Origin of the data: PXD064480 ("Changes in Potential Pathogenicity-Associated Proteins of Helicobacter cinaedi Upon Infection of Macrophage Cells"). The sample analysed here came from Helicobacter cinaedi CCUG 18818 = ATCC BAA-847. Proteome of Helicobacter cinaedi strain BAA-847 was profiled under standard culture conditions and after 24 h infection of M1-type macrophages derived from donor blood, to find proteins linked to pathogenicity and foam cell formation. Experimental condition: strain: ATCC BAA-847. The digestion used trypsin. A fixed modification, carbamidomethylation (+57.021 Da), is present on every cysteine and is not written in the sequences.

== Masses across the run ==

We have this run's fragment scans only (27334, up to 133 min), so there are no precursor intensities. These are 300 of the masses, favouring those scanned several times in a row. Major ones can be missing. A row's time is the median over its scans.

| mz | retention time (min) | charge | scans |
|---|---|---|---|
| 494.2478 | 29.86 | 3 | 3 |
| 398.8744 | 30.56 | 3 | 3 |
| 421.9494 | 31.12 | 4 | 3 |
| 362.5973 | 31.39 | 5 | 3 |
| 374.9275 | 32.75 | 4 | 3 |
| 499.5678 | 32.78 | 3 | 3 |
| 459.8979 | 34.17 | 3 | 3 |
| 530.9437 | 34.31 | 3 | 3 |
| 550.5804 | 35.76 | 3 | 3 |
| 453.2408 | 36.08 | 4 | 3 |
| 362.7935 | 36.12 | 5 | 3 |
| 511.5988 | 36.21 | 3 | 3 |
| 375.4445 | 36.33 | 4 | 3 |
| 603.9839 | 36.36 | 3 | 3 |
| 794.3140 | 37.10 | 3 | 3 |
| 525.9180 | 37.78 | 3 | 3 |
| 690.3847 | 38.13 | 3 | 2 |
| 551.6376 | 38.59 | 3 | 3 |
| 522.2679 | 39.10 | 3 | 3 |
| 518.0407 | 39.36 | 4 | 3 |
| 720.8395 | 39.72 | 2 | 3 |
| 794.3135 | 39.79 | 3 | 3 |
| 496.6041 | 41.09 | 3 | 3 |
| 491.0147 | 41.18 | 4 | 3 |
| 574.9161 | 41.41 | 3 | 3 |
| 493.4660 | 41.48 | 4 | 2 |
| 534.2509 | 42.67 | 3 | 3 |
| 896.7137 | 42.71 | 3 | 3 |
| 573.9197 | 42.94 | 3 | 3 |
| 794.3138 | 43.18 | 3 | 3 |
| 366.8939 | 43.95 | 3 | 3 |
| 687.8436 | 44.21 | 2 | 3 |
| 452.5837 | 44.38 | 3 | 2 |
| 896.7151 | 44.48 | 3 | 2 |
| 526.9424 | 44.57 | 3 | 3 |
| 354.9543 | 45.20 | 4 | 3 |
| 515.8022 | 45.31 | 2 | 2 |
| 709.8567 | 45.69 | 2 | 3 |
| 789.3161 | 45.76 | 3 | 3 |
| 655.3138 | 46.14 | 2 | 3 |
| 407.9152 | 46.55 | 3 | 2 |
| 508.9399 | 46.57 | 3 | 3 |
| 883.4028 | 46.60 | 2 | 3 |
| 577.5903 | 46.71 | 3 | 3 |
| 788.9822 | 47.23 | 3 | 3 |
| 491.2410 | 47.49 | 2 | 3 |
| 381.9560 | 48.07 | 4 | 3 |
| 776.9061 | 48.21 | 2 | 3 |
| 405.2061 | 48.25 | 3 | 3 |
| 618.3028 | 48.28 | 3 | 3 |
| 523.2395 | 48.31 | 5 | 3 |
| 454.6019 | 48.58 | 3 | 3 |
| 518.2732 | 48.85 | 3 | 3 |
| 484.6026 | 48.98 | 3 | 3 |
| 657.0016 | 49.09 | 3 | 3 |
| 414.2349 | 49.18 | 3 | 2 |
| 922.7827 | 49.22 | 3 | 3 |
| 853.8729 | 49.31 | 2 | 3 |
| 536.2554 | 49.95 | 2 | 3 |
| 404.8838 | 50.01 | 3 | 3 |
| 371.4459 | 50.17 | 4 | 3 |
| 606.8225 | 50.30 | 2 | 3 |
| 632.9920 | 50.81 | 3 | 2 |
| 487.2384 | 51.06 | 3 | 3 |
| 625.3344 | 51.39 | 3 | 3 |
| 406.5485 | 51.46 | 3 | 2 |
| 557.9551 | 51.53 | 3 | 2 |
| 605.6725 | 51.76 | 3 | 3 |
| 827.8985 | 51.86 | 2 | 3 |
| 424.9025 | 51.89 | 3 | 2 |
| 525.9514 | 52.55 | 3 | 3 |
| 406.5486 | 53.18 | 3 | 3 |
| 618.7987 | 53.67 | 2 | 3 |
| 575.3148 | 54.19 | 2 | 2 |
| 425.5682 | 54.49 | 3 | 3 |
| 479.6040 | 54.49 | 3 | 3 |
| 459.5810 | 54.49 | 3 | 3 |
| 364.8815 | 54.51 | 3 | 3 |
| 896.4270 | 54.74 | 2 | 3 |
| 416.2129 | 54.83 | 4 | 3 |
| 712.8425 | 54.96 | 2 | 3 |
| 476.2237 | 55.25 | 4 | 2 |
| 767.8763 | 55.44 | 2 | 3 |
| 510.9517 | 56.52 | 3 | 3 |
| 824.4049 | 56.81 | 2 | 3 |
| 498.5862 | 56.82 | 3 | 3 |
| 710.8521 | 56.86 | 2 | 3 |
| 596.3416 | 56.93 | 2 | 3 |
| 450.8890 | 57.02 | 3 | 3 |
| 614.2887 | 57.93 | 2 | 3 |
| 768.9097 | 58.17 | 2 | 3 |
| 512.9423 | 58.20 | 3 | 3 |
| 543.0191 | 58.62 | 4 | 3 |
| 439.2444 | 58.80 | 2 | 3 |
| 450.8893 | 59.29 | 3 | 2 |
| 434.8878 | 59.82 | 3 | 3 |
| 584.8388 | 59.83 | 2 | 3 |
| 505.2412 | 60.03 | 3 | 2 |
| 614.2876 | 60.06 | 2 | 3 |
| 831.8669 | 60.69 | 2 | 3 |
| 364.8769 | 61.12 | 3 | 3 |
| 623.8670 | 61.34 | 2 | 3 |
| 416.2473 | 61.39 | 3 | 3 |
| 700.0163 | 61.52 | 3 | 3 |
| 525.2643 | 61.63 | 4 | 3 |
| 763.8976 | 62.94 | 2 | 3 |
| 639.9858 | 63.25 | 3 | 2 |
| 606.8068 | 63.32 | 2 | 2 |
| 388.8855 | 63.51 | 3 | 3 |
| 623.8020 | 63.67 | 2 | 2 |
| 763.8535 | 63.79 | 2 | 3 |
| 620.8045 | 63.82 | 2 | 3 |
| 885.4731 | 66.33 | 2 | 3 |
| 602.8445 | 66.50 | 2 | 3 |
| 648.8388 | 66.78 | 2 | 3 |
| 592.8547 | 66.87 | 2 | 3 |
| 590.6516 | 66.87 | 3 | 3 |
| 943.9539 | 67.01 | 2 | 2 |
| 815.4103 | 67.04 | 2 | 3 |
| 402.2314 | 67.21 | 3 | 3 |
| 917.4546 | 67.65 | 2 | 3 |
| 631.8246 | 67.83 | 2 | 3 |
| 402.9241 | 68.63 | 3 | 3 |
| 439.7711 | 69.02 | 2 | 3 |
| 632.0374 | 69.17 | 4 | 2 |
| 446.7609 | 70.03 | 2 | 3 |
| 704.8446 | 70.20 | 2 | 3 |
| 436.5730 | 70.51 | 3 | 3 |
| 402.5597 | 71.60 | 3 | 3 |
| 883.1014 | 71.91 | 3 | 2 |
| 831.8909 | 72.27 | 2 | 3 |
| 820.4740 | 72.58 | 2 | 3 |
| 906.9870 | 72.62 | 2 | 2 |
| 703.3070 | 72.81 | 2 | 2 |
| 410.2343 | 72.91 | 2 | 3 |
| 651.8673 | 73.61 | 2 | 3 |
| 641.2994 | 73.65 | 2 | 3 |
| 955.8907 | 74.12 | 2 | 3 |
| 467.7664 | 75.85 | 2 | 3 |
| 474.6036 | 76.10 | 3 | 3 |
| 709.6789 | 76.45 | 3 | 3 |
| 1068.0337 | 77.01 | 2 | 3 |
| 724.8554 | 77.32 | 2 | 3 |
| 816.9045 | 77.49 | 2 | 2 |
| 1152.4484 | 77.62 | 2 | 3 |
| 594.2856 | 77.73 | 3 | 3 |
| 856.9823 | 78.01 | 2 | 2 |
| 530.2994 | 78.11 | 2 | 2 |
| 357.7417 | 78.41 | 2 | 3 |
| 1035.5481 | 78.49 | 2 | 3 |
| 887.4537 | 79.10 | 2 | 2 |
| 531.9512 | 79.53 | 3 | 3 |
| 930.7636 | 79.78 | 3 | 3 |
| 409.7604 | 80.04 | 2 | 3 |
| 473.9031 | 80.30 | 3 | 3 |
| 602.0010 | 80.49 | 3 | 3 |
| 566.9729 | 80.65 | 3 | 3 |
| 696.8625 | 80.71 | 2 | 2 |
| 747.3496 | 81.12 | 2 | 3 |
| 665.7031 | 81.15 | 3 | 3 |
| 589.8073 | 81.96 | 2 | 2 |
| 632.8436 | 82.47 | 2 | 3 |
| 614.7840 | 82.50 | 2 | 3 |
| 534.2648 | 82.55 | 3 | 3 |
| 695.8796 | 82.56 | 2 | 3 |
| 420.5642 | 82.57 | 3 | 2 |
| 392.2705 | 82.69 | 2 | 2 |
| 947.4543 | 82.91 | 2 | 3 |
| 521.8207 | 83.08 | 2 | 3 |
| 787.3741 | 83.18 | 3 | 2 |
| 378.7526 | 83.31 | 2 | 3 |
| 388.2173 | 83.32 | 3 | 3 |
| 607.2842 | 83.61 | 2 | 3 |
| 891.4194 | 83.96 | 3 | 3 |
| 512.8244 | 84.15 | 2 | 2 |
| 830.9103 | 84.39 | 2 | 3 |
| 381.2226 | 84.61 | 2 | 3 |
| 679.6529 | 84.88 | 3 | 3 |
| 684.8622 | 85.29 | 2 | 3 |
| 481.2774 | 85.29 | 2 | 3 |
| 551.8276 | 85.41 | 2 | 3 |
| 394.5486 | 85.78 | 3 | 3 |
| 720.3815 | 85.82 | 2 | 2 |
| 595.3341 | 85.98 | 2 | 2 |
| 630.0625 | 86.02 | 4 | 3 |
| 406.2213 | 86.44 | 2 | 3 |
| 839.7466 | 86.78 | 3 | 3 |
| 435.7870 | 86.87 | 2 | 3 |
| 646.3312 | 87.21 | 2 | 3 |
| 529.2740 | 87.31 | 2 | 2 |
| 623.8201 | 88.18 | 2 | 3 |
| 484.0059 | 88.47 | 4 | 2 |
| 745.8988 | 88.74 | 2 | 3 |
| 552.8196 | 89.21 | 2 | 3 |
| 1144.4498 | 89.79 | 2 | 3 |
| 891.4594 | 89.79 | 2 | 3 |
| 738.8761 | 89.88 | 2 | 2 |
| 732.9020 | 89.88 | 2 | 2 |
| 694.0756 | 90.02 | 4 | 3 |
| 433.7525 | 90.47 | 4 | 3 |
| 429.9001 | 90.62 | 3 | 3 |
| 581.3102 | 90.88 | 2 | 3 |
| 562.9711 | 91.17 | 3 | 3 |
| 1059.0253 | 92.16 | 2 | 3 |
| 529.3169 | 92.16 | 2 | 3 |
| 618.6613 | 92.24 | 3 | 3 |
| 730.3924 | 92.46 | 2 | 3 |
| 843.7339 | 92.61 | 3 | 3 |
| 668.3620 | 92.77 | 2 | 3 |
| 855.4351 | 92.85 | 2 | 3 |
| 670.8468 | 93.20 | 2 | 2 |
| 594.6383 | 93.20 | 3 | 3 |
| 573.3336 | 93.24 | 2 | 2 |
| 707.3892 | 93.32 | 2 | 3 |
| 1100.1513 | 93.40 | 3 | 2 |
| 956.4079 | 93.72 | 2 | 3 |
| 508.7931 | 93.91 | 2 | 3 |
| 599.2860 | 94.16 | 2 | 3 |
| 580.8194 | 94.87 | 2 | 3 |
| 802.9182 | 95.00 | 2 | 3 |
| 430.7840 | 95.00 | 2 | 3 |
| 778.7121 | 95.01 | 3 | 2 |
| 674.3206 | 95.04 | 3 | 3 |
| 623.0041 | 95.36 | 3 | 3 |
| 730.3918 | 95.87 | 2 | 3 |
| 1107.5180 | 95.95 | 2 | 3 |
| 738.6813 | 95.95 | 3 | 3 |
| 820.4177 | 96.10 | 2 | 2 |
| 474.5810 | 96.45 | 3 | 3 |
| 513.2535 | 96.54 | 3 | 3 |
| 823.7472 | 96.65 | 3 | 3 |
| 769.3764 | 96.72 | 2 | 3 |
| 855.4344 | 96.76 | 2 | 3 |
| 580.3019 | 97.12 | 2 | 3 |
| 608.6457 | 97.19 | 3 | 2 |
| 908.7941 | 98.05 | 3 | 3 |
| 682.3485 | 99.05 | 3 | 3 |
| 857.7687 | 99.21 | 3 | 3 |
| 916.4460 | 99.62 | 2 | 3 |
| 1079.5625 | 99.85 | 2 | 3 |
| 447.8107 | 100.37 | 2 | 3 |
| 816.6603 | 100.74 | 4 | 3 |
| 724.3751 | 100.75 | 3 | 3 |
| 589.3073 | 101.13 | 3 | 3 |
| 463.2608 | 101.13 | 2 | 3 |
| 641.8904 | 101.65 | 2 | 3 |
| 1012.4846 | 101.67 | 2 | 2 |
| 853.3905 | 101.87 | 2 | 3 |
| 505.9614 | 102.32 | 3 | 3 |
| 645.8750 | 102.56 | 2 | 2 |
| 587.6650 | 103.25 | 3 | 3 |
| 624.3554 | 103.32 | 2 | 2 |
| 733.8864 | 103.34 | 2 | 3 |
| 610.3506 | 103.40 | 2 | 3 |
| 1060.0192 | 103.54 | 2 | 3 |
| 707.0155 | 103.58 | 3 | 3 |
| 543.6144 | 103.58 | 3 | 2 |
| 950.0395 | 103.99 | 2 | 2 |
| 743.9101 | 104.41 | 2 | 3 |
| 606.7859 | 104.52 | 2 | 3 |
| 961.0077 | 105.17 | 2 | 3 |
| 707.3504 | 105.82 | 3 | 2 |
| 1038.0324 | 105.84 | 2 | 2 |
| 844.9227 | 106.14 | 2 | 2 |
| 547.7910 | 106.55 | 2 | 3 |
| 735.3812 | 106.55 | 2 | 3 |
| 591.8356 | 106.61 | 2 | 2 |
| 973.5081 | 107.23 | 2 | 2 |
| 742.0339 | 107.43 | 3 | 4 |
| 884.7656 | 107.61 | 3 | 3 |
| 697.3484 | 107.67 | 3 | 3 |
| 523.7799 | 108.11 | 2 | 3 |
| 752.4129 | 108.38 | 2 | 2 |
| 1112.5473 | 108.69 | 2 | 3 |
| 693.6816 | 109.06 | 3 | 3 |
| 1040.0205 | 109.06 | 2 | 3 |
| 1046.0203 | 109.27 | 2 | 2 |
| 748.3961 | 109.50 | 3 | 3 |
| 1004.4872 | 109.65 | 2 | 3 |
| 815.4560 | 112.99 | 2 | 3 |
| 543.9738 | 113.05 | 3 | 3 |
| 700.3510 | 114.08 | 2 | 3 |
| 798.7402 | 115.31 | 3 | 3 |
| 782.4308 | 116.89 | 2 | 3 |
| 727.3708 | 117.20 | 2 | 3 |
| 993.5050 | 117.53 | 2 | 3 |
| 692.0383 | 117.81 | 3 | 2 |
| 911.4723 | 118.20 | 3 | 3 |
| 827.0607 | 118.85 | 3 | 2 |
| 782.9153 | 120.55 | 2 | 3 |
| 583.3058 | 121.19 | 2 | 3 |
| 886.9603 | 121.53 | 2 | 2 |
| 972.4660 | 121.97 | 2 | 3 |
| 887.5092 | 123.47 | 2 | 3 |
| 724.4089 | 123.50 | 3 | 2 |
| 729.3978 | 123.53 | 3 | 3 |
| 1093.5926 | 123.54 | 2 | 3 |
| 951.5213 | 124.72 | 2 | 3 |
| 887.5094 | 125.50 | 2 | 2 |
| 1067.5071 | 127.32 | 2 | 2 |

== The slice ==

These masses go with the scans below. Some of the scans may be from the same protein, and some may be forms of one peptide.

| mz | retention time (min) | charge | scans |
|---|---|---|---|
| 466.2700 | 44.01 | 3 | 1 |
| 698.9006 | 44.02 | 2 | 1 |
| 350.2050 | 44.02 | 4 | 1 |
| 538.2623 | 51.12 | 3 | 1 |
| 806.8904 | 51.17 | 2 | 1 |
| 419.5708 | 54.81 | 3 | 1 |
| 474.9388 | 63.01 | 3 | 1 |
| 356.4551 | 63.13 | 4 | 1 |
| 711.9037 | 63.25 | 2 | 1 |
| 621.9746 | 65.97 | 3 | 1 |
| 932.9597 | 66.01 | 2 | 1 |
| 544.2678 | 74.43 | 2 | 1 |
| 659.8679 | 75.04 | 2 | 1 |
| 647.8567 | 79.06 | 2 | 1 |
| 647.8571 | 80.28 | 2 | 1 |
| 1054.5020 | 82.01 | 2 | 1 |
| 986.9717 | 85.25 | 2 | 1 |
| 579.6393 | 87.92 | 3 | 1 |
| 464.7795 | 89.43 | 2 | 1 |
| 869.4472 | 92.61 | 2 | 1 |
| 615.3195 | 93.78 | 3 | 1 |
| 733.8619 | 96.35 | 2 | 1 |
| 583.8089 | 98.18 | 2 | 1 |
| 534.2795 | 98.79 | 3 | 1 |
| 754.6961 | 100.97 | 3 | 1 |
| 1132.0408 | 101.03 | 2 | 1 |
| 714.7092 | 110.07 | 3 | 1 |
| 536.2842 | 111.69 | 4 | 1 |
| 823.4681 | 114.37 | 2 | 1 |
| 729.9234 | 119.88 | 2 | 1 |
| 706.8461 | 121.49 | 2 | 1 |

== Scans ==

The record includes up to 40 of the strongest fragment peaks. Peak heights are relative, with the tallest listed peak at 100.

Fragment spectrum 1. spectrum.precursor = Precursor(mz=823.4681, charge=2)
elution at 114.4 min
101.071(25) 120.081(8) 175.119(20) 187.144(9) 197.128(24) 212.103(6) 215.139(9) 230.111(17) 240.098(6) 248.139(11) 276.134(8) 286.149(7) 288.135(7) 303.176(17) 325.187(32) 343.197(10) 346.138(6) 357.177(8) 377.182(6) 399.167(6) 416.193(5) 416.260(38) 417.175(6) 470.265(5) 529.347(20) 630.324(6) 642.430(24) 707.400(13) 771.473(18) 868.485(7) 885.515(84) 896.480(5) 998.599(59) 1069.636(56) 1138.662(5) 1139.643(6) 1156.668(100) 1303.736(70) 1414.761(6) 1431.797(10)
Assignment: LTQFSAINELIIQR
Match confidence: 99%
From: Lipid A biosynthesis lauroyl acyltransferase (HCCG_00903, A0ABN0B9S5)
Fragment ions: 1156.668 y10, 885.515 y7, 1303.736 y11, 998.599 y8, 1069.636 y9, 416.260 y3, 325.187 b3-18, 101.071 imm(Q), 642.430 y5, 197.128 b2-18, 175.119 y1, 529.347 y4, 771.473 y6, 303.176 y2, 707.400 y12-18(2+), 248.139 QF-28 internal, 343.197 b3, 1431.797 y12, 187.144 a2, 215.139 b2, 276.134 QF internal, 120.081 imm(F), 357.177 INE internal, 868.485 y7-17, 286.149 y2-17, 630.324 b6-18, 377.182 TQF internal, 1414.761 y12-17, 1139.643 y10-17, 1138.662 y10-18

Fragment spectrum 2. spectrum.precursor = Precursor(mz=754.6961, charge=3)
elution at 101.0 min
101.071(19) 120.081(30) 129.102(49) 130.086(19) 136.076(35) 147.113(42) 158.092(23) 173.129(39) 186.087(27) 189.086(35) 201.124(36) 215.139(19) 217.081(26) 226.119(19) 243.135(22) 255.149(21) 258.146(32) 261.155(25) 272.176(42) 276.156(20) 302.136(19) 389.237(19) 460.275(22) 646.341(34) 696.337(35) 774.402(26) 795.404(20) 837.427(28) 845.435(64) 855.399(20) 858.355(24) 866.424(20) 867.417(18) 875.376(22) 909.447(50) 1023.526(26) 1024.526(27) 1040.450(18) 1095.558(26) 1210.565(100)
Assignment: SEDSTQNILEATQAQADAIEK
Match confidence: 90%
From: Lipid A biosynthesis lauroyl acyltransferase (HCCG_00903, A0ABN0B9S5)
Fragment ions: 845.435 y8, 129.102 y1-18, 147.113 y1, 189.086 a2, 646.341 y6, 258.146 y2-18, 217.081 b2, 774.402 y7, 858.355 b8-17, 460.275 y4, 875.376 b8, 276.156 y2, 389.237 y3, 302.136 EAT internal, 101.071 imm(Q), 130.086 y1-17

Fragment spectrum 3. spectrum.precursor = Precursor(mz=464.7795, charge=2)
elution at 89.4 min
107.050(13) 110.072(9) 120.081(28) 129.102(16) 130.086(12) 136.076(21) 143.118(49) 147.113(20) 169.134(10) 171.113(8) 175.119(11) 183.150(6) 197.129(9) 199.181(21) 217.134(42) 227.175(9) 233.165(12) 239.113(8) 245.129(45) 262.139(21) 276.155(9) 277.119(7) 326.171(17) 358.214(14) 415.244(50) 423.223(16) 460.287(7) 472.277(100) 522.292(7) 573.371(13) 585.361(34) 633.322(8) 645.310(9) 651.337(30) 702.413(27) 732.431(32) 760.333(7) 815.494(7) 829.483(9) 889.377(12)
Assignment: VPFIPLDK
Match confidence: 99%
From: Lipid A biosynthesis lauroyl acyltransferase (HCCG_00903, A0ABN0B9S5)
Fragment ions: 472.277 y4, 415.244 y7(2+), 245.129 PF internal, 217.134 PF-28 internal, 585.361 y5, 732.431 y6, 120.081 imm(F), 262.139 y2, 147.113 y1, 326.171 PLD internal, 129.102 y1-18, 358.214 PFI internal, 130.086 y1-17, 169.134 a2, 829.483 y7, 197.129 b2

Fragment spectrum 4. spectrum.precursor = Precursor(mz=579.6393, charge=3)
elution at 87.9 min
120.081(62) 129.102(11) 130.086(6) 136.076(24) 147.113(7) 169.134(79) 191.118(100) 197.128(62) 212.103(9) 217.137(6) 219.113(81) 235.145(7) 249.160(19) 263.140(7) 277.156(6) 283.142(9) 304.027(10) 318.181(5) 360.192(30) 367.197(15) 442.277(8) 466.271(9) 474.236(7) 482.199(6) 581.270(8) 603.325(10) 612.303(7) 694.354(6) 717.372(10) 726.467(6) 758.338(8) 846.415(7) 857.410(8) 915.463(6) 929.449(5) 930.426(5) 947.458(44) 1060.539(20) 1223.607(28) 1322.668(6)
Assignment: AFVPVYITENHVGYK
Match confidence: 99%
From: Small ribosomal subunit protein uS19 (rpsS, A0AAI8MMW0)
Fragment ions: 191.118 a2, 219.113 b2, 169.134 VP-28 internal, 197.128 VP internal, 120.081 imm(F), 947.458 y8, 360.192 PVY internal, 1223.607 y10, 136.076 imm(Y), 1060.539 y9, 249.160 YI-28 internal, 367.197 y3, 129.102 y1-18, 717.372 y6, 603.325 y5, 466.271 y4, 474.236 y8(2+), 846.415 y7, 235.145 VY-28 internal, 263.140 VY internal, 612.303 y10(2+), 147.113 y1, 130.086 y1-17, 482.199 TENH internal, 277.156 YI internal, 1322.668 y11, 930.426 y8-17, 318.181 b3, 929.449 y8-18

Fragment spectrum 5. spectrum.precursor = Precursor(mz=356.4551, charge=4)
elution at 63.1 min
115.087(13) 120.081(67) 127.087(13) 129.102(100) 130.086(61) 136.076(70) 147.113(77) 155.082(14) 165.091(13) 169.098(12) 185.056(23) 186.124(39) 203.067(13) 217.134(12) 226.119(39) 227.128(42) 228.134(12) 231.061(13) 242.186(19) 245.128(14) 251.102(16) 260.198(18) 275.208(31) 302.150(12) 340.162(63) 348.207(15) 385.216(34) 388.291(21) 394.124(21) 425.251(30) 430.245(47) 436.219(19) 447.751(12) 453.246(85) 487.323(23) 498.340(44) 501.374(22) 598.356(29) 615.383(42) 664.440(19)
Assignment: KGPFVDDYLIKK
Match confidence: 99%
From: Small ribosomal subunit protein uS19 (rpsS, A0AAI8MMW0)
Fragment ions: 129.102 y1-18, 147.113 y1, 136.076 imm(Y), 120.081 imm(F), 130.086 y1-17, 430.245 b4, 186.124 b2, 275.208 y2, 501.374 y4, 394.124 DDY internal, 388.291 y3, 664.440 y5, 447.751 y7(2+), 169.098 b2-17, 302.150 GPF internal

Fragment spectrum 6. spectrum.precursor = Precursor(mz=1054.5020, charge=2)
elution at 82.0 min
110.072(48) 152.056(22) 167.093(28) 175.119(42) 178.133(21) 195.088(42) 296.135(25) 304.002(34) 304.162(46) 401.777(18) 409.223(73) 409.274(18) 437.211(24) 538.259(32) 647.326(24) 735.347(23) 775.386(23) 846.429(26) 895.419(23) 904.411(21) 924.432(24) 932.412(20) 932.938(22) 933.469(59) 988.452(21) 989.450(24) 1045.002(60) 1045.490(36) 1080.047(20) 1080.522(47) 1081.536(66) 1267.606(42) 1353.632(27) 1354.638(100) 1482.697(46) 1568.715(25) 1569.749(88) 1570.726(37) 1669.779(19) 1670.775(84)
Assignment: IEGHTSQSWFSAQTLEER at M+2
Match confidence: 99%
From: OmpA-like domain-containing protein (HCBAA847_1199, A0AAI8MMS6)
Fragment ions: 1354.638 y11 M+1, 1670.775 y14 M+1, 1045.002 parent-17(2+), 933.469 y8, 110.072 imm(H), 1080.522 y9, 304.162 y2, 175.119 y1, 538.259 b5, 1353.632 y11, 846.429 y7, 1568.715 y13, 296.135 GHT internal, 437.211 b4, 647.326 y5, 895.419 y15-17(2+), 735.347 b7-18, 775.386 y6, 988.452 y17-17(2+), 932.412 y16(2+), 1669.779 y14

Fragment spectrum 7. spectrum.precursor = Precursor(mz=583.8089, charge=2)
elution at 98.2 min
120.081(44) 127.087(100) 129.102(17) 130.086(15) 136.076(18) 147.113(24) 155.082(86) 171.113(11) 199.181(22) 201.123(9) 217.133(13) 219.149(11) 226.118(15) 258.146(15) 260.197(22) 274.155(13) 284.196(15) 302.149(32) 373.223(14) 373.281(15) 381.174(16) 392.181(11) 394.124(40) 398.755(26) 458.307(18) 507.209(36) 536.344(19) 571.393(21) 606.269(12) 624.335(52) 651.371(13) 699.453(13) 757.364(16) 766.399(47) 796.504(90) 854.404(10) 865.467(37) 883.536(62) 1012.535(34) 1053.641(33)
Assignment: GPFVDDYLIK
Match confidence: 99%
From: Small ribosomal subunit protein uS19 (rpsS, A0AAI8MMW0)
Fragment ions: 127.087 a2, 155.082 b2, 766.399 y6, 120.081 imm(F), 394.124 DDY internal, 865.467 y7, 507.209 DDYL internal, 1012.535 y8, 302.149 b3, 147.113 y1, 260.197 y2, 536.344 y4, 136.076 imm(Y), 129.102 y1-18, 373.281 y3, 130.086 y1-17, 651.371 y5, 274.155 a3, 392.181 DYL internal
Looks chimeric with: IGISPQILVAR, 2+, precursor 583.87. Ions: 171.113 b2, 284.196 b3, 458.307 y4, 571.393 y5, 699.453 y6, 796.504 y7, 883.536 y8, 1053.641 y10

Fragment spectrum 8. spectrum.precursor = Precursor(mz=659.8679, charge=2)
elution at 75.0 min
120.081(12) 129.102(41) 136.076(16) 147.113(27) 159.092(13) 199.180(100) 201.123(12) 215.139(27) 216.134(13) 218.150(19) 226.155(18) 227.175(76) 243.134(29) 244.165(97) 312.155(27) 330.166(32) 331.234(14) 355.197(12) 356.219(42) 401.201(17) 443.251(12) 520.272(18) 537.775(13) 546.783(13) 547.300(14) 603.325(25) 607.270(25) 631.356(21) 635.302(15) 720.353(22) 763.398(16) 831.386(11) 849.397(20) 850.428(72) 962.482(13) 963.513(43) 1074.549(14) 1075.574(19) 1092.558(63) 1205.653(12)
Assignment: ILEISKDFEPK
Match confidence: 99%
From: OmpA-like domain-containing protein (HCBAA847_1199, A0AAI8MMS6)
Fragment ions: 199.180 a2, 244.165 y2, 227.175 b2, 850.428 y7, 1092.558 y9, 963.513 y8, 356.219 b3, 129.102 y1-18, 330.166 EIS internal, 243.134 LE internal, 147.113 y1, 312.155 EIS-18 internal, 215.139 LE-28 internal, 603.325 y10(2+), 1075.574 b9, 226.155 y2-18, 520.272 y4, 763.398 y6, 635.302 y5, 1074.549 y9-18, 537.775 y9-18(2+), 216.134 SK internal, 546.783 y9(2+), 201.123 IS internal, 355.197 y3-18, 120.081 imm(F), 443.251 LEIS internal, 1205.653 y10

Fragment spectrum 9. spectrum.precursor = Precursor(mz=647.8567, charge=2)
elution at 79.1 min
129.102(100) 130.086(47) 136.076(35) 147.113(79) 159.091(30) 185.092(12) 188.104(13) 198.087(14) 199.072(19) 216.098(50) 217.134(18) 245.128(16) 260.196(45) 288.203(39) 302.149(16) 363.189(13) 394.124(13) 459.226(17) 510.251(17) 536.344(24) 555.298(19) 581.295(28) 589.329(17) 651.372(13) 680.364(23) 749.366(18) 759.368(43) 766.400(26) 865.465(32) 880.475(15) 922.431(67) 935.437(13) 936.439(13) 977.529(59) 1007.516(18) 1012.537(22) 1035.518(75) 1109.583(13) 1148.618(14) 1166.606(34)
Compared with scan 5, this peptide measures about 128.09 Da lighter. Shared peaks include that scan's y1. Shifted by that mass: scan 5's y3 to 260.196 (y2 here), y5 to 536.344 (y4 here).
Assignment: KGPFVDDYLIK
Match confidence: 99%
From: Small ribosomal subunit protein uS19 (rpsS, A0AAI8MMW0)
Fragment ions: 129.102 y1-18, 147.113 y1, 1035.518 b9, 922.431 b8, 130.086 y1-17, 260.196 y2, 759.368 b7, 136.076 imm(Y), 1166.606 y10, 865.465 y7, 766.400 y6, 536.344 y4, 1012.537 y8, 555.298 y9(2+), 217.134 PF-28 internal, 749.366 y6-17, 1007.516 a9, 459.226 PFVD internal, 302.149 GPF internal, 245.128 PF internal, 394.124 DDY internal, 651.372 y5, 1109.583 y9

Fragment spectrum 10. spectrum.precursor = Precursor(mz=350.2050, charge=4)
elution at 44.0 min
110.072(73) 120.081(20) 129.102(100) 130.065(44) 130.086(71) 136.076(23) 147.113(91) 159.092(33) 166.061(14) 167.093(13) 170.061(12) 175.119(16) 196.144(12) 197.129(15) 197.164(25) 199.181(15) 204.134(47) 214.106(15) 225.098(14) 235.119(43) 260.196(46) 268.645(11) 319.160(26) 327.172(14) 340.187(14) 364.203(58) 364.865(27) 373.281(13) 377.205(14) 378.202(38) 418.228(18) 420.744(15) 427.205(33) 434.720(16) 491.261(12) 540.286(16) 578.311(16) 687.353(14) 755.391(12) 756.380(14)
Assignment: KIDSHKEWLIK at M+1
Match confidence: 90%
From: OmpA-like domain-containing protein (HCBAA847_1199, A0AAI8MMS6)
Fragment ions: 129.102 y1-18, 147.113 y1, 110.072 imm(H), 130.086 y1-17, 260.196 y2, 159.092 imm(W), 578.311 y9(2+), 340.187 b3-17, 373.281 y3

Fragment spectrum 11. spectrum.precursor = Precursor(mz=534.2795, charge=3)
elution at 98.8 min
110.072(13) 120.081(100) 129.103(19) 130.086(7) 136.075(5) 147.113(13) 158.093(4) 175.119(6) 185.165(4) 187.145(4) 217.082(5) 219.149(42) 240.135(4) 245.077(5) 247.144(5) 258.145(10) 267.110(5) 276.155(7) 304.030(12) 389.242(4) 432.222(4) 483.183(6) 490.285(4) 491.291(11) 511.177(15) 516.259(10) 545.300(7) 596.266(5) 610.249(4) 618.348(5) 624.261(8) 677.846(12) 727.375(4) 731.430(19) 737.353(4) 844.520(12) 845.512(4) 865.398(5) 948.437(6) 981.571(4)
Assignment: FVDEEHILQTLEK
Match confidence: 99%
From: Lipid A biosynthesis lauroyl acyltransferase (HCCG_00903, A0ABN0B9S5)
Fragment ions: 120.081 imm(F), 219.149 a2, 129.103 y1-18, 731.430 y6, 511.177 DEEH internal, 110.072 imm(H), 147.113 y1, 677.846 y11(2+), 844.520 y7, 491.291 y8(2+), 258.145 y2-18, 130.086 y1-17, 276.155 y2, 217.082 DE-28 internal, 245.077 DE internal, 267.110 EH internal, 618.348 y5, 247.144 b2, 727.375 y12(2+), 981.571 y8, 490.285 y4, 389.242 y3

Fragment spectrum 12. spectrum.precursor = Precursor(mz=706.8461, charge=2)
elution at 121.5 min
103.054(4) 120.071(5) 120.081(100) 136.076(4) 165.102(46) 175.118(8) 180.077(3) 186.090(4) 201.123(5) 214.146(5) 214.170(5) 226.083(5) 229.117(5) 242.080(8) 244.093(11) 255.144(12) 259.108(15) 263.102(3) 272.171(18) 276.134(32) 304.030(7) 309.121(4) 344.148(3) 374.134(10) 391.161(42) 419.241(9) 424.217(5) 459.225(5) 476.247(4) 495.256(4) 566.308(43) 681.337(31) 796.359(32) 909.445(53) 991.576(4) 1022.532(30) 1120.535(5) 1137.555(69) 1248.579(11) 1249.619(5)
Assignment: FQDILDDFFPR
Match confidence: 99%
From: OmpA-like domain-containing protein (HCBAA847_1199, A0AAI8MMS6)
Fragment ions: 120.081 imm(F), 1137.555 y9, 909.445 y7, 566.308 y4, 391.161 b3, 276.134 b2, 796.359 y6, 681.337 y5, 1022.532 y8, 272.171 y2, 259.108 b2-17, 255.144 y2-17, 244.093 QD internal, 1248.579 y10-17, 374.134 b3-17, 419.241 y3, 175.118 y1, 229.117 DI internal, 201.123 DI-28 internal, 1120.535 y9-17, 263.102 DF internal, 344.148 LDD internal

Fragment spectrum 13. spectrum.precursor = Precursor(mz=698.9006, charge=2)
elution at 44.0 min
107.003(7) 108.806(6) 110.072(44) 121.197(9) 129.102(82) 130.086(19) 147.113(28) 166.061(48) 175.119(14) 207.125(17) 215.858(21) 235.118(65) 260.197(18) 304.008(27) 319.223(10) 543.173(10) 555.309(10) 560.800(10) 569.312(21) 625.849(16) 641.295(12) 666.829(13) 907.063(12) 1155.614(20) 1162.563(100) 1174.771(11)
Assignment: KIDSHKEWLIK
Match confidence: 90%
From: OmpA-like domain-containing protein (HCBAA847_1199, A0AAI8MMS6)
Fragment ions: 129.102 y1-18, 110.072 imm(H), 147.113 y1, 569.312 b9(2+), 1155.614 y9, 130.086 y1-17, 260.197 y2, 625.849 b10(2+)

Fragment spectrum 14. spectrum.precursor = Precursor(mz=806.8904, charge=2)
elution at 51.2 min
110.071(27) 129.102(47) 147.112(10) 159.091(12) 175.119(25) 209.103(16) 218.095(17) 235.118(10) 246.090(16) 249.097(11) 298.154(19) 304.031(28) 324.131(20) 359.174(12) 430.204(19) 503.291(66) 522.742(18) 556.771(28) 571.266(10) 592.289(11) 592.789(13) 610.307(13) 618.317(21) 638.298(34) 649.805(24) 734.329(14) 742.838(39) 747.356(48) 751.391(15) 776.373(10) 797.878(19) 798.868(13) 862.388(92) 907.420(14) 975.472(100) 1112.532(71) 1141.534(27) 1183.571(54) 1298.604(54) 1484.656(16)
Assignment: KWDAHIDEDNTIR
Match confidence: 99%
From: OmpA-like domain-containing protein (HCBAA847_1199, A0AAI8MMS6)
Fragment ions: 975.472 y8, 862.388 y7, 1112.532 y9, 503.291 y4, 1183.571 y10, 1298.604 y11, 747.356 y6, 742.838 y12(2+), 638.298 b5, 556.771 y9(2+), 110.071 imm(H), 175.119 y1, 649.805 y11(2+), 618.317 y5, 324.131 DAH internal, 430.204 b3, 298.154 b2-17, 797.878 parent-18(2+), 209.103 AH internal, 1484.656 y12, 751.391 b6, 734.329 y12-17(2+), 592.789 y10(2+) M+1, 610.307 a5, 159.091 imm(W), 592.289 y10(2+)

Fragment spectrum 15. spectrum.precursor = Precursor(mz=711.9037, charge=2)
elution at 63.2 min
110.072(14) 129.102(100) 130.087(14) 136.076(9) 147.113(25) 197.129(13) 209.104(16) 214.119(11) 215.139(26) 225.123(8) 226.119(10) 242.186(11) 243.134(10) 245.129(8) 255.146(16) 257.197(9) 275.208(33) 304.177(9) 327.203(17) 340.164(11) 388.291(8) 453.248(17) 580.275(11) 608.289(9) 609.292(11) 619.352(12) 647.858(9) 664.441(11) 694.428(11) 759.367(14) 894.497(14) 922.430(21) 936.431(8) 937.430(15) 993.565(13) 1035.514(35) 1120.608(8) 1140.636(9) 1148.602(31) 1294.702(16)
The same neutral mass as scan 5, at another charge and at about the same time. The peaks in common include scan 5's y1, y2, y3 and y5.
Assignment: KGPFVDDYLIKK
Match confidence: 99%
From: Small ribosomal subunit protein uS19 (rpsS, A0AAI8MMW0)
Fragment ions: 129.102 y1-18, 1035.514 b9, 275.208 y2, 1148.602 b10, 147.113 y1, 922.430 b8, 1294.702 y11, 894.497 y7, 130.087 y1-17, 759.367 b7, 993.565 y8, 619.352 y10(2+), 664.441 y5, 242.186 IK internal, 136.076 imm(Y), 647.858 y11(2+), 1140.636 y9, 257.197 y2-18, 1120.608 a10, 388.291 y3, 245.129 PF internal

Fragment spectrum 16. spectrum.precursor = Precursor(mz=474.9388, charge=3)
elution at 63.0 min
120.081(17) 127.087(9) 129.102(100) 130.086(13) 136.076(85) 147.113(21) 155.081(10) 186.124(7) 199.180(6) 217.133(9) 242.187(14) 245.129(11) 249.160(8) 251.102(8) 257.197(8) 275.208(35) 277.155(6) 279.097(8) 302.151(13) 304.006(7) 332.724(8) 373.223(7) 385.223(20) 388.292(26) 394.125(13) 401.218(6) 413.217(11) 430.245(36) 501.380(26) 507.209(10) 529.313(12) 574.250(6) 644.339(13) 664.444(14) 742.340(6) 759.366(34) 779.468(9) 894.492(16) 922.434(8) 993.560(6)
Same neutral mass as scan 15, in a different charge state and at about the same time. Shared peaks include scan 15's b7, b8, y1, y2, y3, y5, y7 and y8.
Assignment: KGPFVDDYLIKK
Match confidence: 99%
From: Small ribosomal subunit protein uS19 (rpsS, A0AAI8MMW0)
Fragment ions: 129.102 y1-18, 136.076 imm(Y), 430.245 b4, 275.208 y2, 759.366 b7, 388.292 y3, 501.380 y4, 147.113 y1, 120.081 imm(F), 894.492 y7, 242.187 IK internal, 664.444 y5, 130.086 y1-17, 644.339 b6, 394.125 DDY internal, 302.151 GPF internal, 529.313 b5, 245.129 PF internal, 413.217 b4-17, 507.209 DDYL internal, 155.081 GP internal, 127.087 GP-28 internal, 779.468 y6, 217.133 PF-28 internal, 257.197 y2-18, 922.434 b8, 279.097 DY internal, 249.160 YL-28 internal, 251.102 DY-28 internal, 332.724 y5(2+), 186.124 b2, 993.560 y8, 574.250 PFVDD internal, 742.340 b7-17, 401.218 GPFV internal, 277.155 YL internal

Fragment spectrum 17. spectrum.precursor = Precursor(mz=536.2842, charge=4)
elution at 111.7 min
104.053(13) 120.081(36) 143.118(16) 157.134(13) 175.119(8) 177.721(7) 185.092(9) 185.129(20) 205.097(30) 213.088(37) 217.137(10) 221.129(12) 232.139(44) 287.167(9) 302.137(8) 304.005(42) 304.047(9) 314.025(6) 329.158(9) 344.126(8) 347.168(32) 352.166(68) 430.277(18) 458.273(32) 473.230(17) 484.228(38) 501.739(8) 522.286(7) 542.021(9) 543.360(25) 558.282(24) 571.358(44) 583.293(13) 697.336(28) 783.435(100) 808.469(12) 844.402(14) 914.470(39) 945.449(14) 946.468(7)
Assignment: RSTILPDMIGLTFNVHN[Deamidated]GR
Match confidence: 99%
From: Small ribosomal subunit protein uS19 (rpsS, A0AAI8MMW0)
Fragment ions: 783.435 b7, 232.139 y2, 571.358 b5, 914.470 b8, 484.228 y4, 213.088 PD internal, 120.081 imm(F), 347.168 y3, 458.273 b4, 697.336 y6, 543.360 a5, 558.282 y10(2+), 430.277 a4, 473.230 y8(2+), 945.449 y8, 844.402 y7, 104.053 imm(M), 583.293 y5, 221.129 b4-17(2+), 185.092 PD-28 internal, 329.158 y3-18, 344.126 PDM internal, 175.119 y1

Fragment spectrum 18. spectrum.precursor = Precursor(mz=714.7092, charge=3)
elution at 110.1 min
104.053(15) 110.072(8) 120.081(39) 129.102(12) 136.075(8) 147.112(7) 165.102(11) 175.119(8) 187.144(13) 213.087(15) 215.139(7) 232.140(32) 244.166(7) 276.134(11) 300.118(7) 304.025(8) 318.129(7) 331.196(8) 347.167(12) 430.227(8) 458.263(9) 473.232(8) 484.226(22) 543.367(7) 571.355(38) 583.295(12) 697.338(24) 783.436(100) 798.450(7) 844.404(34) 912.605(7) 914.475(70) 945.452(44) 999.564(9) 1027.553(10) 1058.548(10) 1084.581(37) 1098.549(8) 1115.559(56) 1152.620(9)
The same neutral mass as scan 17, in a different charge state, but 2 min earlier. The peaks in common include that scan's y2, y3, y4, y5, y6, y7, y8 and y8(2+).
Assignment: RSTILPDMIGLTFNVHN[Deamidated]GR
Match confidence: 99%
From: Small ribosomal subunit protein uS19 (rpsS, A0AAI8MMW0)
Fragment ions: 783.436 b7, 914.475 b8, 1115.559 y10, 945.452 y8, 120.081 imm(F), 571.355 b5, 1084.581 b10, 844.404 y7, 232.140 y2, 697.338 y6, 484.226 y4, 213.087 PD internal, 104.053 imm(M), 187.144 TI-28 internal, 347.167 y3, 583.295 y5, 1027.553 b9, 999.564 a9, 473.232 y8(2+), 175.119 y1, 110.072 imm(H), 215.139 TI internal

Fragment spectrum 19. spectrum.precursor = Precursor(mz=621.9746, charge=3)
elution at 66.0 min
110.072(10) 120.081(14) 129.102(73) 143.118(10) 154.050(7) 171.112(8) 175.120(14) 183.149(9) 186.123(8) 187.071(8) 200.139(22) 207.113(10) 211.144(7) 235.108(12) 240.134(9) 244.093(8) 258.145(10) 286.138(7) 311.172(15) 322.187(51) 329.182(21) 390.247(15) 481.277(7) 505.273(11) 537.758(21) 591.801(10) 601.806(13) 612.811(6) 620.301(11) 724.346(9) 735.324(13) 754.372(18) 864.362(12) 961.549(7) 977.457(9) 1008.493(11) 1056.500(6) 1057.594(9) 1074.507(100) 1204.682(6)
Assignment: AN[Deamidated]GLSFAKPLEDDDKSR
Match confidence: 98%
From: OmpA-like domain-containing protein (HCBAA847_1199, A0AAI8MMS6)
Fragment ions: 1074.507 y9, 200.139 AK internal, 537.758 y9(2+), 754.372 y13(2+), 390.247 y3, 120.081 imm(F), 175.120 y1, 735.324 y6, 601.806 y10(2+), 235.108 SF internal, 864.362 y7, 620.301 y5, 505.273 y4, 258.145 GLS internal, 207.113 SF-28 internal, 143.118 GL-28 internal, 240.134 GLS-18 internal, 977.457 y8, 183.149 PL-28 internal, 244.093 b3, 187.071 b2, 171.112 GL internal, 211.144 PL internal, 286.138 N[Deamidated]GL internal, 1056.500 y9-18

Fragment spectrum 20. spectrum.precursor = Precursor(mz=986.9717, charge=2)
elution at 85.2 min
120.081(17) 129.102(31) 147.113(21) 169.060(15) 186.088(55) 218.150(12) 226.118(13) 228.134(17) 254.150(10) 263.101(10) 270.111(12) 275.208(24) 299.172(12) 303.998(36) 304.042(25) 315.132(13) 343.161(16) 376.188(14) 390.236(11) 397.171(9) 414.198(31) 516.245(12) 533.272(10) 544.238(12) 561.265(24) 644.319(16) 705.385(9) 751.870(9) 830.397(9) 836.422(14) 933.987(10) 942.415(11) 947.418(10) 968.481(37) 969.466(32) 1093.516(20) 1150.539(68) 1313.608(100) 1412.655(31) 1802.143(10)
Assignment: ANLDFVYGEQMSEVDKK
Match confidence: 99%
From: Lipid A biosynthesis lauroyl acyltransferase (HCCG_00903, A0ABN0B9S5)
Fragment ions: 1313.608 y11, 1150.539 y10, 186.088 b2, 414.198 b4, 129.102 y1-18, 275.208 y2, 561.265 b5, 147.113 y1, 1093.516 y9, 120.081 imm(F), 228.134 NL internal, 343.161 NLD internal, 169.060 b2-17, 376.188 LDF internal, 836.422 y7, 315.132 GEQ internal, 299.172 b3, 544.238 b5-17, 390.236 y3, 263.101 DF internal, 533.272 a5, 705.385 y6, 397.171 b4-17

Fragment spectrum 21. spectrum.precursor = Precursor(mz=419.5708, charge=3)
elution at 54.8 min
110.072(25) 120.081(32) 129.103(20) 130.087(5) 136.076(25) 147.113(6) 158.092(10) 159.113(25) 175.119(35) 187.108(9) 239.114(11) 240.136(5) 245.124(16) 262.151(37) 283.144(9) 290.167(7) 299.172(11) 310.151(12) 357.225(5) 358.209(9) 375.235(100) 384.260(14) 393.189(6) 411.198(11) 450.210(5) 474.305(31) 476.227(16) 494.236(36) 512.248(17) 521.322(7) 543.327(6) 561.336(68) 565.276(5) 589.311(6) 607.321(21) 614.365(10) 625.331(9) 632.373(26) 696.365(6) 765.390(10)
Assignment: ATHTTIASVLSR
Match confidence: 99%
From: Lipid A biosynthesis lauroyl acyltransferase (HCCG_00903, A0ABN0B9S5)
Fragment ions: 375.235 y3, 561.336 y5, 262.151 y2, 494.236 b5-18, 175.119 y1, 474.305 y4, 632.373 y6, 159.113 SV-28 internal, 110.072 imm(H), 607.321 b6-18, 512.248 b5, 245.124 y2-17, 310.151 b3, 239.114 TH internal, 411.198 b4, 614.365 y6-18, 158.092 y1-17, 765.390 b8-18, 187.108 SV internal, 625.331 b6, 358.209 y3-17, 696.365 b7, 393.189 b4-18, 543.327 y5-18, 357.225 y3-18

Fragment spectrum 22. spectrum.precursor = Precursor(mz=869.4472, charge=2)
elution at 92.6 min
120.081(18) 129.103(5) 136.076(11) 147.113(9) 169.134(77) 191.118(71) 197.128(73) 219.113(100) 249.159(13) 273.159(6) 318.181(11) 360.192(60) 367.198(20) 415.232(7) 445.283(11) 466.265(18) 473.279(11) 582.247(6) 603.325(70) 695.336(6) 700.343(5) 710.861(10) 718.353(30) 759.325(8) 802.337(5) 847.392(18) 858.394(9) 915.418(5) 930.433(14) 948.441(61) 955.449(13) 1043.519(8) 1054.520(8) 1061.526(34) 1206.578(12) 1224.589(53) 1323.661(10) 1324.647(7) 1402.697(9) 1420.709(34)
Relative to scan 4, this peptide measures about 0.98 Da heavier. The peaks in common include scan 4's b2, b3, y1, y3, y4 and y5. Moved by the same mass: that scan's y6 to 718.353, y7 to 847.392, y8 to 948.441, y9 to 1061.526, y10 to 1224.589.
Assignment: AFVPVYITEN[Deamidated]HVGYK
Match confidence: 99%
From: Small ribosomal subunit protein uS19 (rpsS, A0AAI8MMW0)
Fragment ions: 219.113 b2, 169.134 VP-28 internal, 197.128 VP internal, 191.118 a2, 603.325 y5, 948.441 y8, 360.192 PVY internal, 1224.589 y10, 1420.709 y12, 1061.526 y9, 718.353 y6, 367.198 y3, 120.081 imm(F), 847.392 y7, 466.265 y4, 930.433 y8-18, 1206.578 y10-18, 318.181 b3, 136.076 imm(Y), 473.279 PVYI internal, 710.861 y12(2+), 1323.661 y11, 1402.697 y12-18, 147.113 y1, 1043.519 y9-18, 415.232 b4, 129.103 y1-18

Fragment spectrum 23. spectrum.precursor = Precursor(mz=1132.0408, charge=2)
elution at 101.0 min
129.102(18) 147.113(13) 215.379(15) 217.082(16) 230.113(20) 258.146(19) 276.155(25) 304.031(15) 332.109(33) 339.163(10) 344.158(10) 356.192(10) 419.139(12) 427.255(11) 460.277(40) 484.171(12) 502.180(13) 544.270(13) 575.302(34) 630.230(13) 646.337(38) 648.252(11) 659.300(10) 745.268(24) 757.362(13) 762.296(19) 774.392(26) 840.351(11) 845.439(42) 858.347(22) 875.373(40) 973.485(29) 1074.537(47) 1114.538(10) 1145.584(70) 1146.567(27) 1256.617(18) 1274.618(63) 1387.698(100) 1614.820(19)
Assignment: SEDSTQNILEATQAQADAIEK at M+1
Match confidence: 99%
From: Lipid A biosynthesis lauroyl acyltransferase (HCCG_00903, A0ABN0B9S5)
Fragment ions: 1387.698 y13, 1145.584 y11, 1274.618 y12, 1074.537 y10, 845.439 y8, 875.373 b8, 460.277 y4, 646.337 y6, 575.302 y5, 332.109 b3, 973.485 y9, 774.392 y7, 276.155 y2, 745.268 b7-17, 858.347 b8-17, 230.113 TQ internal, 762.296 b7, 1614.820 y15, 258.146 y2-18, 1256.617 y12-18, 129.102 y1-18, 217.082 b2, 147.113 y1, 502.180 b5-18, 630.230 b6-18, 757.362 y7-17, 419.139 b4, 427.255 ILEA internal, 648.252 b6, 356.192 QNI internal, 344.158 TQN internal

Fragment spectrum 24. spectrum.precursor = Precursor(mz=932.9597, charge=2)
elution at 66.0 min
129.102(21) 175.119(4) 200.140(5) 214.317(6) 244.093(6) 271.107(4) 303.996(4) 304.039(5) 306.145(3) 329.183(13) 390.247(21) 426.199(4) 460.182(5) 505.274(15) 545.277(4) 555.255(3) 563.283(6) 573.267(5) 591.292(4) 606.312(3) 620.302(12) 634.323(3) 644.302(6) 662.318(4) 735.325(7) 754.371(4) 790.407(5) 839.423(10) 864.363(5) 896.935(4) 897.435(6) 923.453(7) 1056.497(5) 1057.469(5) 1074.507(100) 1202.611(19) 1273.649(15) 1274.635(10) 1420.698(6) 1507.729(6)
Assignment: AN[Deamidated]GLSFAKPLEDDDKSR at M+1
Match confidence: 90%
From: OmpA-like domain-containing protein (HCBAA847_1199, A0AAI8MMS6)
Fragment ions: 1074.507 y9, 390.247 y3, 1202.611 y10, 505.274 y4, 1273.649 y11, 620.302 y5, 839.423 y15(2+), 923.453 parent-18(2+), 735.325 y6, 897.435 y16(2+) M+1, 1507.729 y13, 1420.698 y12, 644.302 b7-18, 244.093 b3, 200.140 AK internal, 1057.469 y9-17, 1056.497 y9-18, 573.267 b6-18, 864.363 y7, 790.407 b8, 754.371 y13(2+), 662.318 b7, 175.119 y1, 426.199 b5-18, 896.935 y16(2+), 306.145 SFA internal, 634.323 a7

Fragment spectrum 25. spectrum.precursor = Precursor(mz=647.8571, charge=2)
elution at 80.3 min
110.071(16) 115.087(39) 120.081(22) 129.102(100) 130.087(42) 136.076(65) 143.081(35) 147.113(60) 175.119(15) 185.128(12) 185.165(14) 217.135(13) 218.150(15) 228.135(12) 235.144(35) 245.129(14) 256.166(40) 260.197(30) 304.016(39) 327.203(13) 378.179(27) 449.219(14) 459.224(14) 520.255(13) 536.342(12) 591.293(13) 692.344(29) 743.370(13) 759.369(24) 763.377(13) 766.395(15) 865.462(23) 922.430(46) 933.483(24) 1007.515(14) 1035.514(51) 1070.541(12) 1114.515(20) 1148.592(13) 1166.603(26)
Same precursor as scan 9. The peaks in common include that scan's b8, b9, y1, y2, y4, y6, y7 and y10.
Assignment: KGPFVDDYLIK
Match confidence: 99%
From: Small ribosomal subunit protein uS19 (rpsS, A0AAI8MMW0)
Fragment ions: 129.102 y1-18, 136.076 imm(Y), 147.113 y1, 1035.514 b9, 922.430 b8, 130.087 y1-17, 260.197 y2, 1166.603 y10, 759.369 b7, 865.462 y7, 120.081 imm(F), 766.395 y6, 245.129 PF internal, 1007.515 a9, 459.224 PFVD internal, 1148.592 b10, 217.135 PF-28 internal, 536.342 y4

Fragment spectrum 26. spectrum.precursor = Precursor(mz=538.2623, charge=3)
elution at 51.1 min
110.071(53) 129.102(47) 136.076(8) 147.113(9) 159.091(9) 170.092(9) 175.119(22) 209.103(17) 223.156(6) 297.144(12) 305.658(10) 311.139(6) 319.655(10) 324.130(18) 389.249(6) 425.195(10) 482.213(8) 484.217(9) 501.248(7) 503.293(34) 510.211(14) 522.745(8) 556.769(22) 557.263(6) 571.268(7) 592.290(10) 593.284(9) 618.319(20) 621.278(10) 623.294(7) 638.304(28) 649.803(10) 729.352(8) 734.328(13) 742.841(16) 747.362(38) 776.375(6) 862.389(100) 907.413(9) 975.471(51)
Same neutral mass as scan 14, in a different charge state and at about the same time. Recurring here: that scan's y5, y6, y7, y8, y9(2+), y10(2+), y11(2+) and y12(2+).
Assignment: KWDAHIDEDNTIR
Match confidence: 99%
From: OmpA-like domain-containing protein (HCBAA847_1199, A0AAI8MMS6)
Fragment ions: 862.389 y7, 110.071 imm(H), 975.471 y8, 747.362 y6, 503.293 y4, 638.304 b5, 175.119 y1, 556.769 y9(2+), 618.319 y5, 324.130 DAH internal, 209.103 AH internal, 742.841 y12(2+), 510.211 WDAH internal, 734.328 y12-17(2+), 649.803 y11(2+), 621.278 b5-17, 425.195 b7-17(2+), 592.290 y10(2+), 319.655 b5(2+), 484.217 b4-17, 159.091 imm(W), 729.352 y6-18, 501.248 b4, 311.139 b5-17(2+), 389.249 y3

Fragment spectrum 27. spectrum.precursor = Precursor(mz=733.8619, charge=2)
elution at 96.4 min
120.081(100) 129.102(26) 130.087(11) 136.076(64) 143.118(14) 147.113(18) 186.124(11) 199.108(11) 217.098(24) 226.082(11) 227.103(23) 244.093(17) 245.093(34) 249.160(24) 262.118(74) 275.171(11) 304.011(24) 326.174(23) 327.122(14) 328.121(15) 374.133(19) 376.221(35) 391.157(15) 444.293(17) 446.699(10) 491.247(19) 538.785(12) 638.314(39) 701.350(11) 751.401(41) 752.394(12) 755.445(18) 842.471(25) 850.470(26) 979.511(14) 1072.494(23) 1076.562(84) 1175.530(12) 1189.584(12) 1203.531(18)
Assignment: FNEPEVLFDTGAK
Match confidence: 99%
From: OmpA-like domain-containing protein (HCBAA847_1199, A0AAI8MMS6)
Fragment ions: 120.081 imm(F), 1076.562 y10, 262.118 b2, 751.401 y7, 638.314 y6, 376.221 y4, 245.093 b2-17, 850.470 y8, 129.102 y1-18, 326.174 PEV internal, 227.103 EP internal, 374.133 b3-17, 491.247 y5, 147.113 y1, 244.093 NE internal, 391.157 b3, 979.511 y9, 1175.530 b10-17, 538.785 y10(2+), 199.108 EP-28 internal, 130.087 y1-17, 701.350 PEVLFD internal, 275.171 y3, 226.082 NE-18 internal

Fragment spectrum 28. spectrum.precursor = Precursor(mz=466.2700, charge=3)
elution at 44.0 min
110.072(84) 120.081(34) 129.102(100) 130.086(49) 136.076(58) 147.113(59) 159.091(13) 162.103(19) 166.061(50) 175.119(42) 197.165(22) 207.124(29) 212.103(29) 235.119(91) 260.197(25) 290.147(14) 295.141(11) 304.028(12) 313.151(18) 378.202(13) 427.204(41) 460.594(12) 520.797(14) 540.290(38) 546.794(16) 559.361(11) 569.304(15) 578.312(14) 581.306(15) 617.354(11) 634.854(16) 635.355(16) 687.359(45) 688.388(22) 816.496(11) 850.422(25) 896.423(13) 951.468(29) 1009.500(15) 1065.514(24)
The same neutral mass as scan 13, at another charge and at about the same time. Shared peaks include that scan's b9(2+), y1 and y2.
Assignment: KIDSHKEWLIK
Match confidence: 99%
From: OmpA-like domain-containing protein (HCBAA847_1199, A0AAI8MMS6)
Fragment ions: 129.102 y1-18, 110.072 imm(H), 147.113 y1, 130.086 y1-17, 260.197 y2, 635.355 y10(2+) M+1, 634.854 y10(2+), 569.304 b9(2+), 581.306 b5, 578.312 y9(2+), 520.797 y8(2+), 159.091 imm(W), 460.594 parent-17(3+), 816.496 y6, 559.361 y4

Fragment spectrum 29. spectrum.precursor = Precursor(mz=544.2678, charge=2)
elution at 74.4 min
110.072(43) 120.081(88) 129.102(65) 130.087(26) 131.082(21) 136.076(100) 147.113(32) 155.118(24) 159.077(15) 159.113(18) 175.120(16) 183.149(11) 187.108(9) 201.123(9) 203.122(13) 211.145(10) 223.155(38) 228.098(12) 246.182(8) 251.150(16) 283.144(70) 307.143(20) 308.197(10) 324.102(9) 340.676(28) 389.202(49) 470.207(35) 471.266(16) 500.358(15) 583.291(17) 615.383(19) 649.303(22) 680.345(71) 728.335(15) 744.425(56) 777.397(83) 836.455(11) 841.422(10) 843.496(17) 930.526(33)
Assignment: FYPPIYCK
Match confidence: 99%
From: Lipid A biosynthesis lauroyl acyltransferase (HCCG_00903, A0ABN0B9S5)
Fragment ions: 136.076 imm(Y), 120.081 imm(F), 777.397 y6, 680.345 y5, 283.144 a2, 129.102 y1-18, 389.202 y6(2+), 470.207 y3, 147.113 y1, 340.676 y5(2+), 130.087 y1-17, 307.143 y2, 583.291 y4, 183.149 PI-28 internal, 308.197 PPI internal, 211.145 PI internal, 324.102 YC internal

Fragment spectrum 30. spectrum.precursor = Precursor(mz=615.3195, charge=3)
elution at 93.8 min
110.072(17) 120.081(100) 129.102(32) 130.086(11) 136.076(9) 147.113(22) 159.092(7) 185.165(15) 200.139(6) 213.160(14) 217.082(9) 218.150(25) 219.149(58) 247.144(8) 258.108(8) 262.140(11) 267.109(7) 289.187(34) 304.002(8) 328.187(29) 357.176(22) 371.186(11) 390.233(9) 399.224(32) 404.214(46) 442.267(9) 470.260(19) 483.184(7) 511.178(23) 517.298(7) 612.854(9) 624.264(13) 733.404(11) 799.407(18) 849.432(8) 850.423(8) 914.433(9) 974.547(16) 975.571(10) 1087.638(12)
Relative to scan 11, the neutral mass is about 243.12 Da heavier. Shared peaks include scan 11's b2 and y1. Shifted by that mass, divided by the ion's charge: scan 11's y4 to 733.404 (y6 here), y6 to 974.547 (y8 here), y7 to 1087.638 (y9 here), y8(2+) to 612.854 (y10(2+) here), y11(2+) to 799.407 (y13(2+) here).
Assignment: FVDEEHILQTLEKDK
Match confidence: 99%
From: Lipid A biosynthesis lauroyl acyltransferase (HCCG_00903, A0ABN0B9S5)
Fragment ions: 120.081 imm(F), 219.149 a2, 129.102 y1-18, 511.178 DEEH internal, 147.113 y1, 799.407 y13(2+), 110.072 imm(H), 974.547 y8, 1087.638 y9, 130.086 y1-17, 262.140 y2, 733.404 y6, 390.233 y3, 612.854 y10(2+), 849.432 b14(2+), 247.144 b2, 267.109 EH internal

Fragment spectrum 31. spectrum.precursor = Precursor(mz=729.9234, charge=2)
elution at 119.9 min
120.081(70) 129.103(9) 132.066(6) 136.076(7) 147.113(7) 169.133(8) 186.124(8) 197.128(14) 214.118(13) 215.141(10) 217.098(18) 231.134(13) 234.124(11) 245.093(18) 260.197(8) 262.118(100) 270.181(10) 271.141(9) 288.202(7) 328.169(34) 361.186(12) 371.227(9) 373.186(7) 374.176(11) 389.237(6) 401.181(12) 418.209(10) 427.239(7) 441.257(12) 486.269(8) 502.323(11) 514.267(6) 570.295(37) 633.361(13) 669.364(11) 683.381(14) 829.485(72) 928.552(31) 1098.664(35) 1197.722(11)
Assignment: FNVGIVPVMIEIK
Match confidence: 99%
From: Lipid A biosynthesis lauroyl acyltransferase (HCCG_00903, A0ABN0B9S5)
Fragment ions: 262.118 b2, 829.485 y7, 120.081 imm(F), 570.295 PVMIE internal, 1098.664 y10, 328.169 PVM internal, 928.552 y8, 245.093 b2-17, 197.128 VP internal, 683.381 PVMIEI internal, 214.118 NV internal, 633.361 y5, 361.186 b3, 401.181 b4-17, 502.323 y4, 1197.722 y11, 234.124 a2, 374.176 MIE internal, 270.181 VGI internal, 418.209 b4, 371.227 y3-18, 271.141 NVG internal, 129.103 y1-18, 169.133 VP-28 internal, 260.197 y2, 186.124 NV-28 internal, 147.113 y1, 427.239 VPVM internal, 389.237 y3, 514.267 b5-17

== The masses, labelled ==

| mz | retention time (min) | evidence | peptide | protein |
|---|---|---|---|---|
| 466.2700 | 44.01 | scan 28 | KIDSHKEWLIK | OmpA-like domain-containing protein (A0AAI8MMS6) |
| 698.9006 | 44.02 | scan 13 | KIDSHKEWLIK | OmpA-like domain-containing protein (A0AAI8MMS6) |
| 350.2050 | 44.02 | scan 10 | KIDSHKEWLIK at M+1 | OmpA-like domain-containing protein (A0AAI8MMS6) |
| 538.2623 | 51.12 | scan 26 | KWDAHIDEDNTIR | OmpA-like domain-containing protein (A0AAI8MMS6) |
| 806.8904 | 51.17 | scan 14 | KWDAHIDEDNTIR | OmpA-like domain-containing protein (A0AAI8MMS6) |
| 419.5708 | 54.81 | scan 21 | ATHTTIASVLSR | Lipid A biosynthesis lauroyl acyltransferase (A0ABN0B9S5) |
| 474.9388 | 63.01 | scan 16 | KGPFVDDYLIKK | rpsS |
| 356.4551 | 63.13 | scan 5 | KGPFVDDYLIKK | rpsS |
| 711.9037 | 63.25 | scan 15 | KGPFVDDYLIKK | rpsS |
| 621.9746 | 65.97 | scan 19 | AN[Deamidated]GLSFAKPLEDDDKSR | OmpA-like domain-containing protein (A0AAI8MMS6) |
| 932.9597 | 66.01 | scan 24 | AN[Deamidated]GLSFAKPLEDDDKSR at M+1 | OmpA-like domain-containing protein (A0AAI8MMS6) |
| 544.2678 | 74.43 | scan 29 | FYPPIYCK | Lipid A biosynthesis lauroyl acyltransferase (A0ABN0B9S5) |
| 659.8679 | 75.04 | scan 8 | ILEISKDFEPK | OmpA-like domain-containing protein (A0AAI8MMS6) |
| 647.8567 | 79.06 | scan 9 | KGPFVDDYLIK | rpsS |
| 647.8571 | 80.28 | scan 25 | KGPFVDDYLIK | rpsS |
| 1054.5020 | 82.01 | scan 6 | IEGHTSQSWFSAQTLEER at M+2 | OmpA-like domain-containing protein (A0AAI8MMS6) |
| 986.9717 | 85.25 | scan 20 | ANLDFVYGEQMSEVDKK | Lipid A biosynthesis lauroyl acyltransferase (A0ABN0B9S5) |
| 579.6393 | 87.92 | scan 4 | AFVPVYITENHVGYK | rpsS |
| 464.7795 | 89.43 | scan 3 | VPFIPLDK | Lipid A biosynthesis lauroyl acyltransferase (A0ABN0B9S5) |
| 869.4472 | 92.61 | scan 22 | AFVPVYITEN[Deamidated]HVGYK | rpsS |
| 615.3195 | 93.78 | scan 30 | FVDEEHILQTLEKDK | Lipid A biosynthesis lauroyl acyltransferase (A0ABN0B9S5) |
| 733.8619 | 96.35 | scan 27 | FNEPEVLFDTGAK | OmpA-like domain-containing protein (A0AAI8MMS6) |
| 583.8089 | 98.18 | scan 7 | GPFVDDYLIK | rpsS |
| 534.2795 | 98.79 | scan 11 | FVDEEHILQTLEK | Lipid A biosynthesis lauroyl acyltransferase (A0ABN0B9S5) |
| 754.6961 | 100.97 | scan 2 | SEDSTQNILEATQAQADAIEK | Lipid A biosynthesis lauroyl acyltransferase (A0ABN0B9S5) |
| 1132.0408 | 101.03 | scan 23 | SEDSTQNILEATQAQADAIEK at M+1 | Lipid A biosynthesis lauroyl acyltransferase (A0ABN0B9S5) |
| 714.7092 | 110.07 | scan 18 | RSTILPDMIGLTFNVHN[Deamidated]GR | rpsS |
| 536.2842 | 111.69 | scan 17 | RSTILPDMIGLTFNVHN[Deamidated]GR | rpsS |
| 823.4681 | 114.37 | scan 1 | LTQFSAINELIIQR | Lipid A biosynthesis lauroyl acyltransferase (A0ABN0B9S5) |
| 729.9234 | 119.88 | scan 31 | FNVGIVPVMIEIK | Lipid A biosynthesis lauroyl acyltransferase (A0ABN0B9S5) |
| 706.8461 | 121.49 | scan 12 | FQDILDDFFPR | OmpA-like domain-containing protein (A0AAI8MMS6) |

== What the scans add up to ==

- Scans 1, 2, 3, 11, 20, 21, 23, 29, 30 and 31: 9 peptides of Lipid A biosynthesis lauroyl acyltransferase (HCCG_00903, A0ABN0B9S5). These scans cover residues 51-67, 87-94, 101-115, 149-162, 214-225, 227-239, 249-256 and 258-278 of its 304 residues.
- Scans 4, 5, 7, 9, 15, 16, 17, 18, 22 and 25: 5 peptides of Small ribosomal subunit protein uS19 (rpsS, A0AAI8MMW0). These scans cover residues 7-18 and 37-70 of its 93 residues.
- Scans 6, 8, 10, 12, 13, 14, 19, 24, 26, 27 and 28: 7 peptides of OmpA-like domain-containing protein (HCBAA847_1199, A0AAI8MMS6). These scans cover residues 80-105, 111-121, 140-157, 181-191, 195-211 and 228-238 of its 238 residues.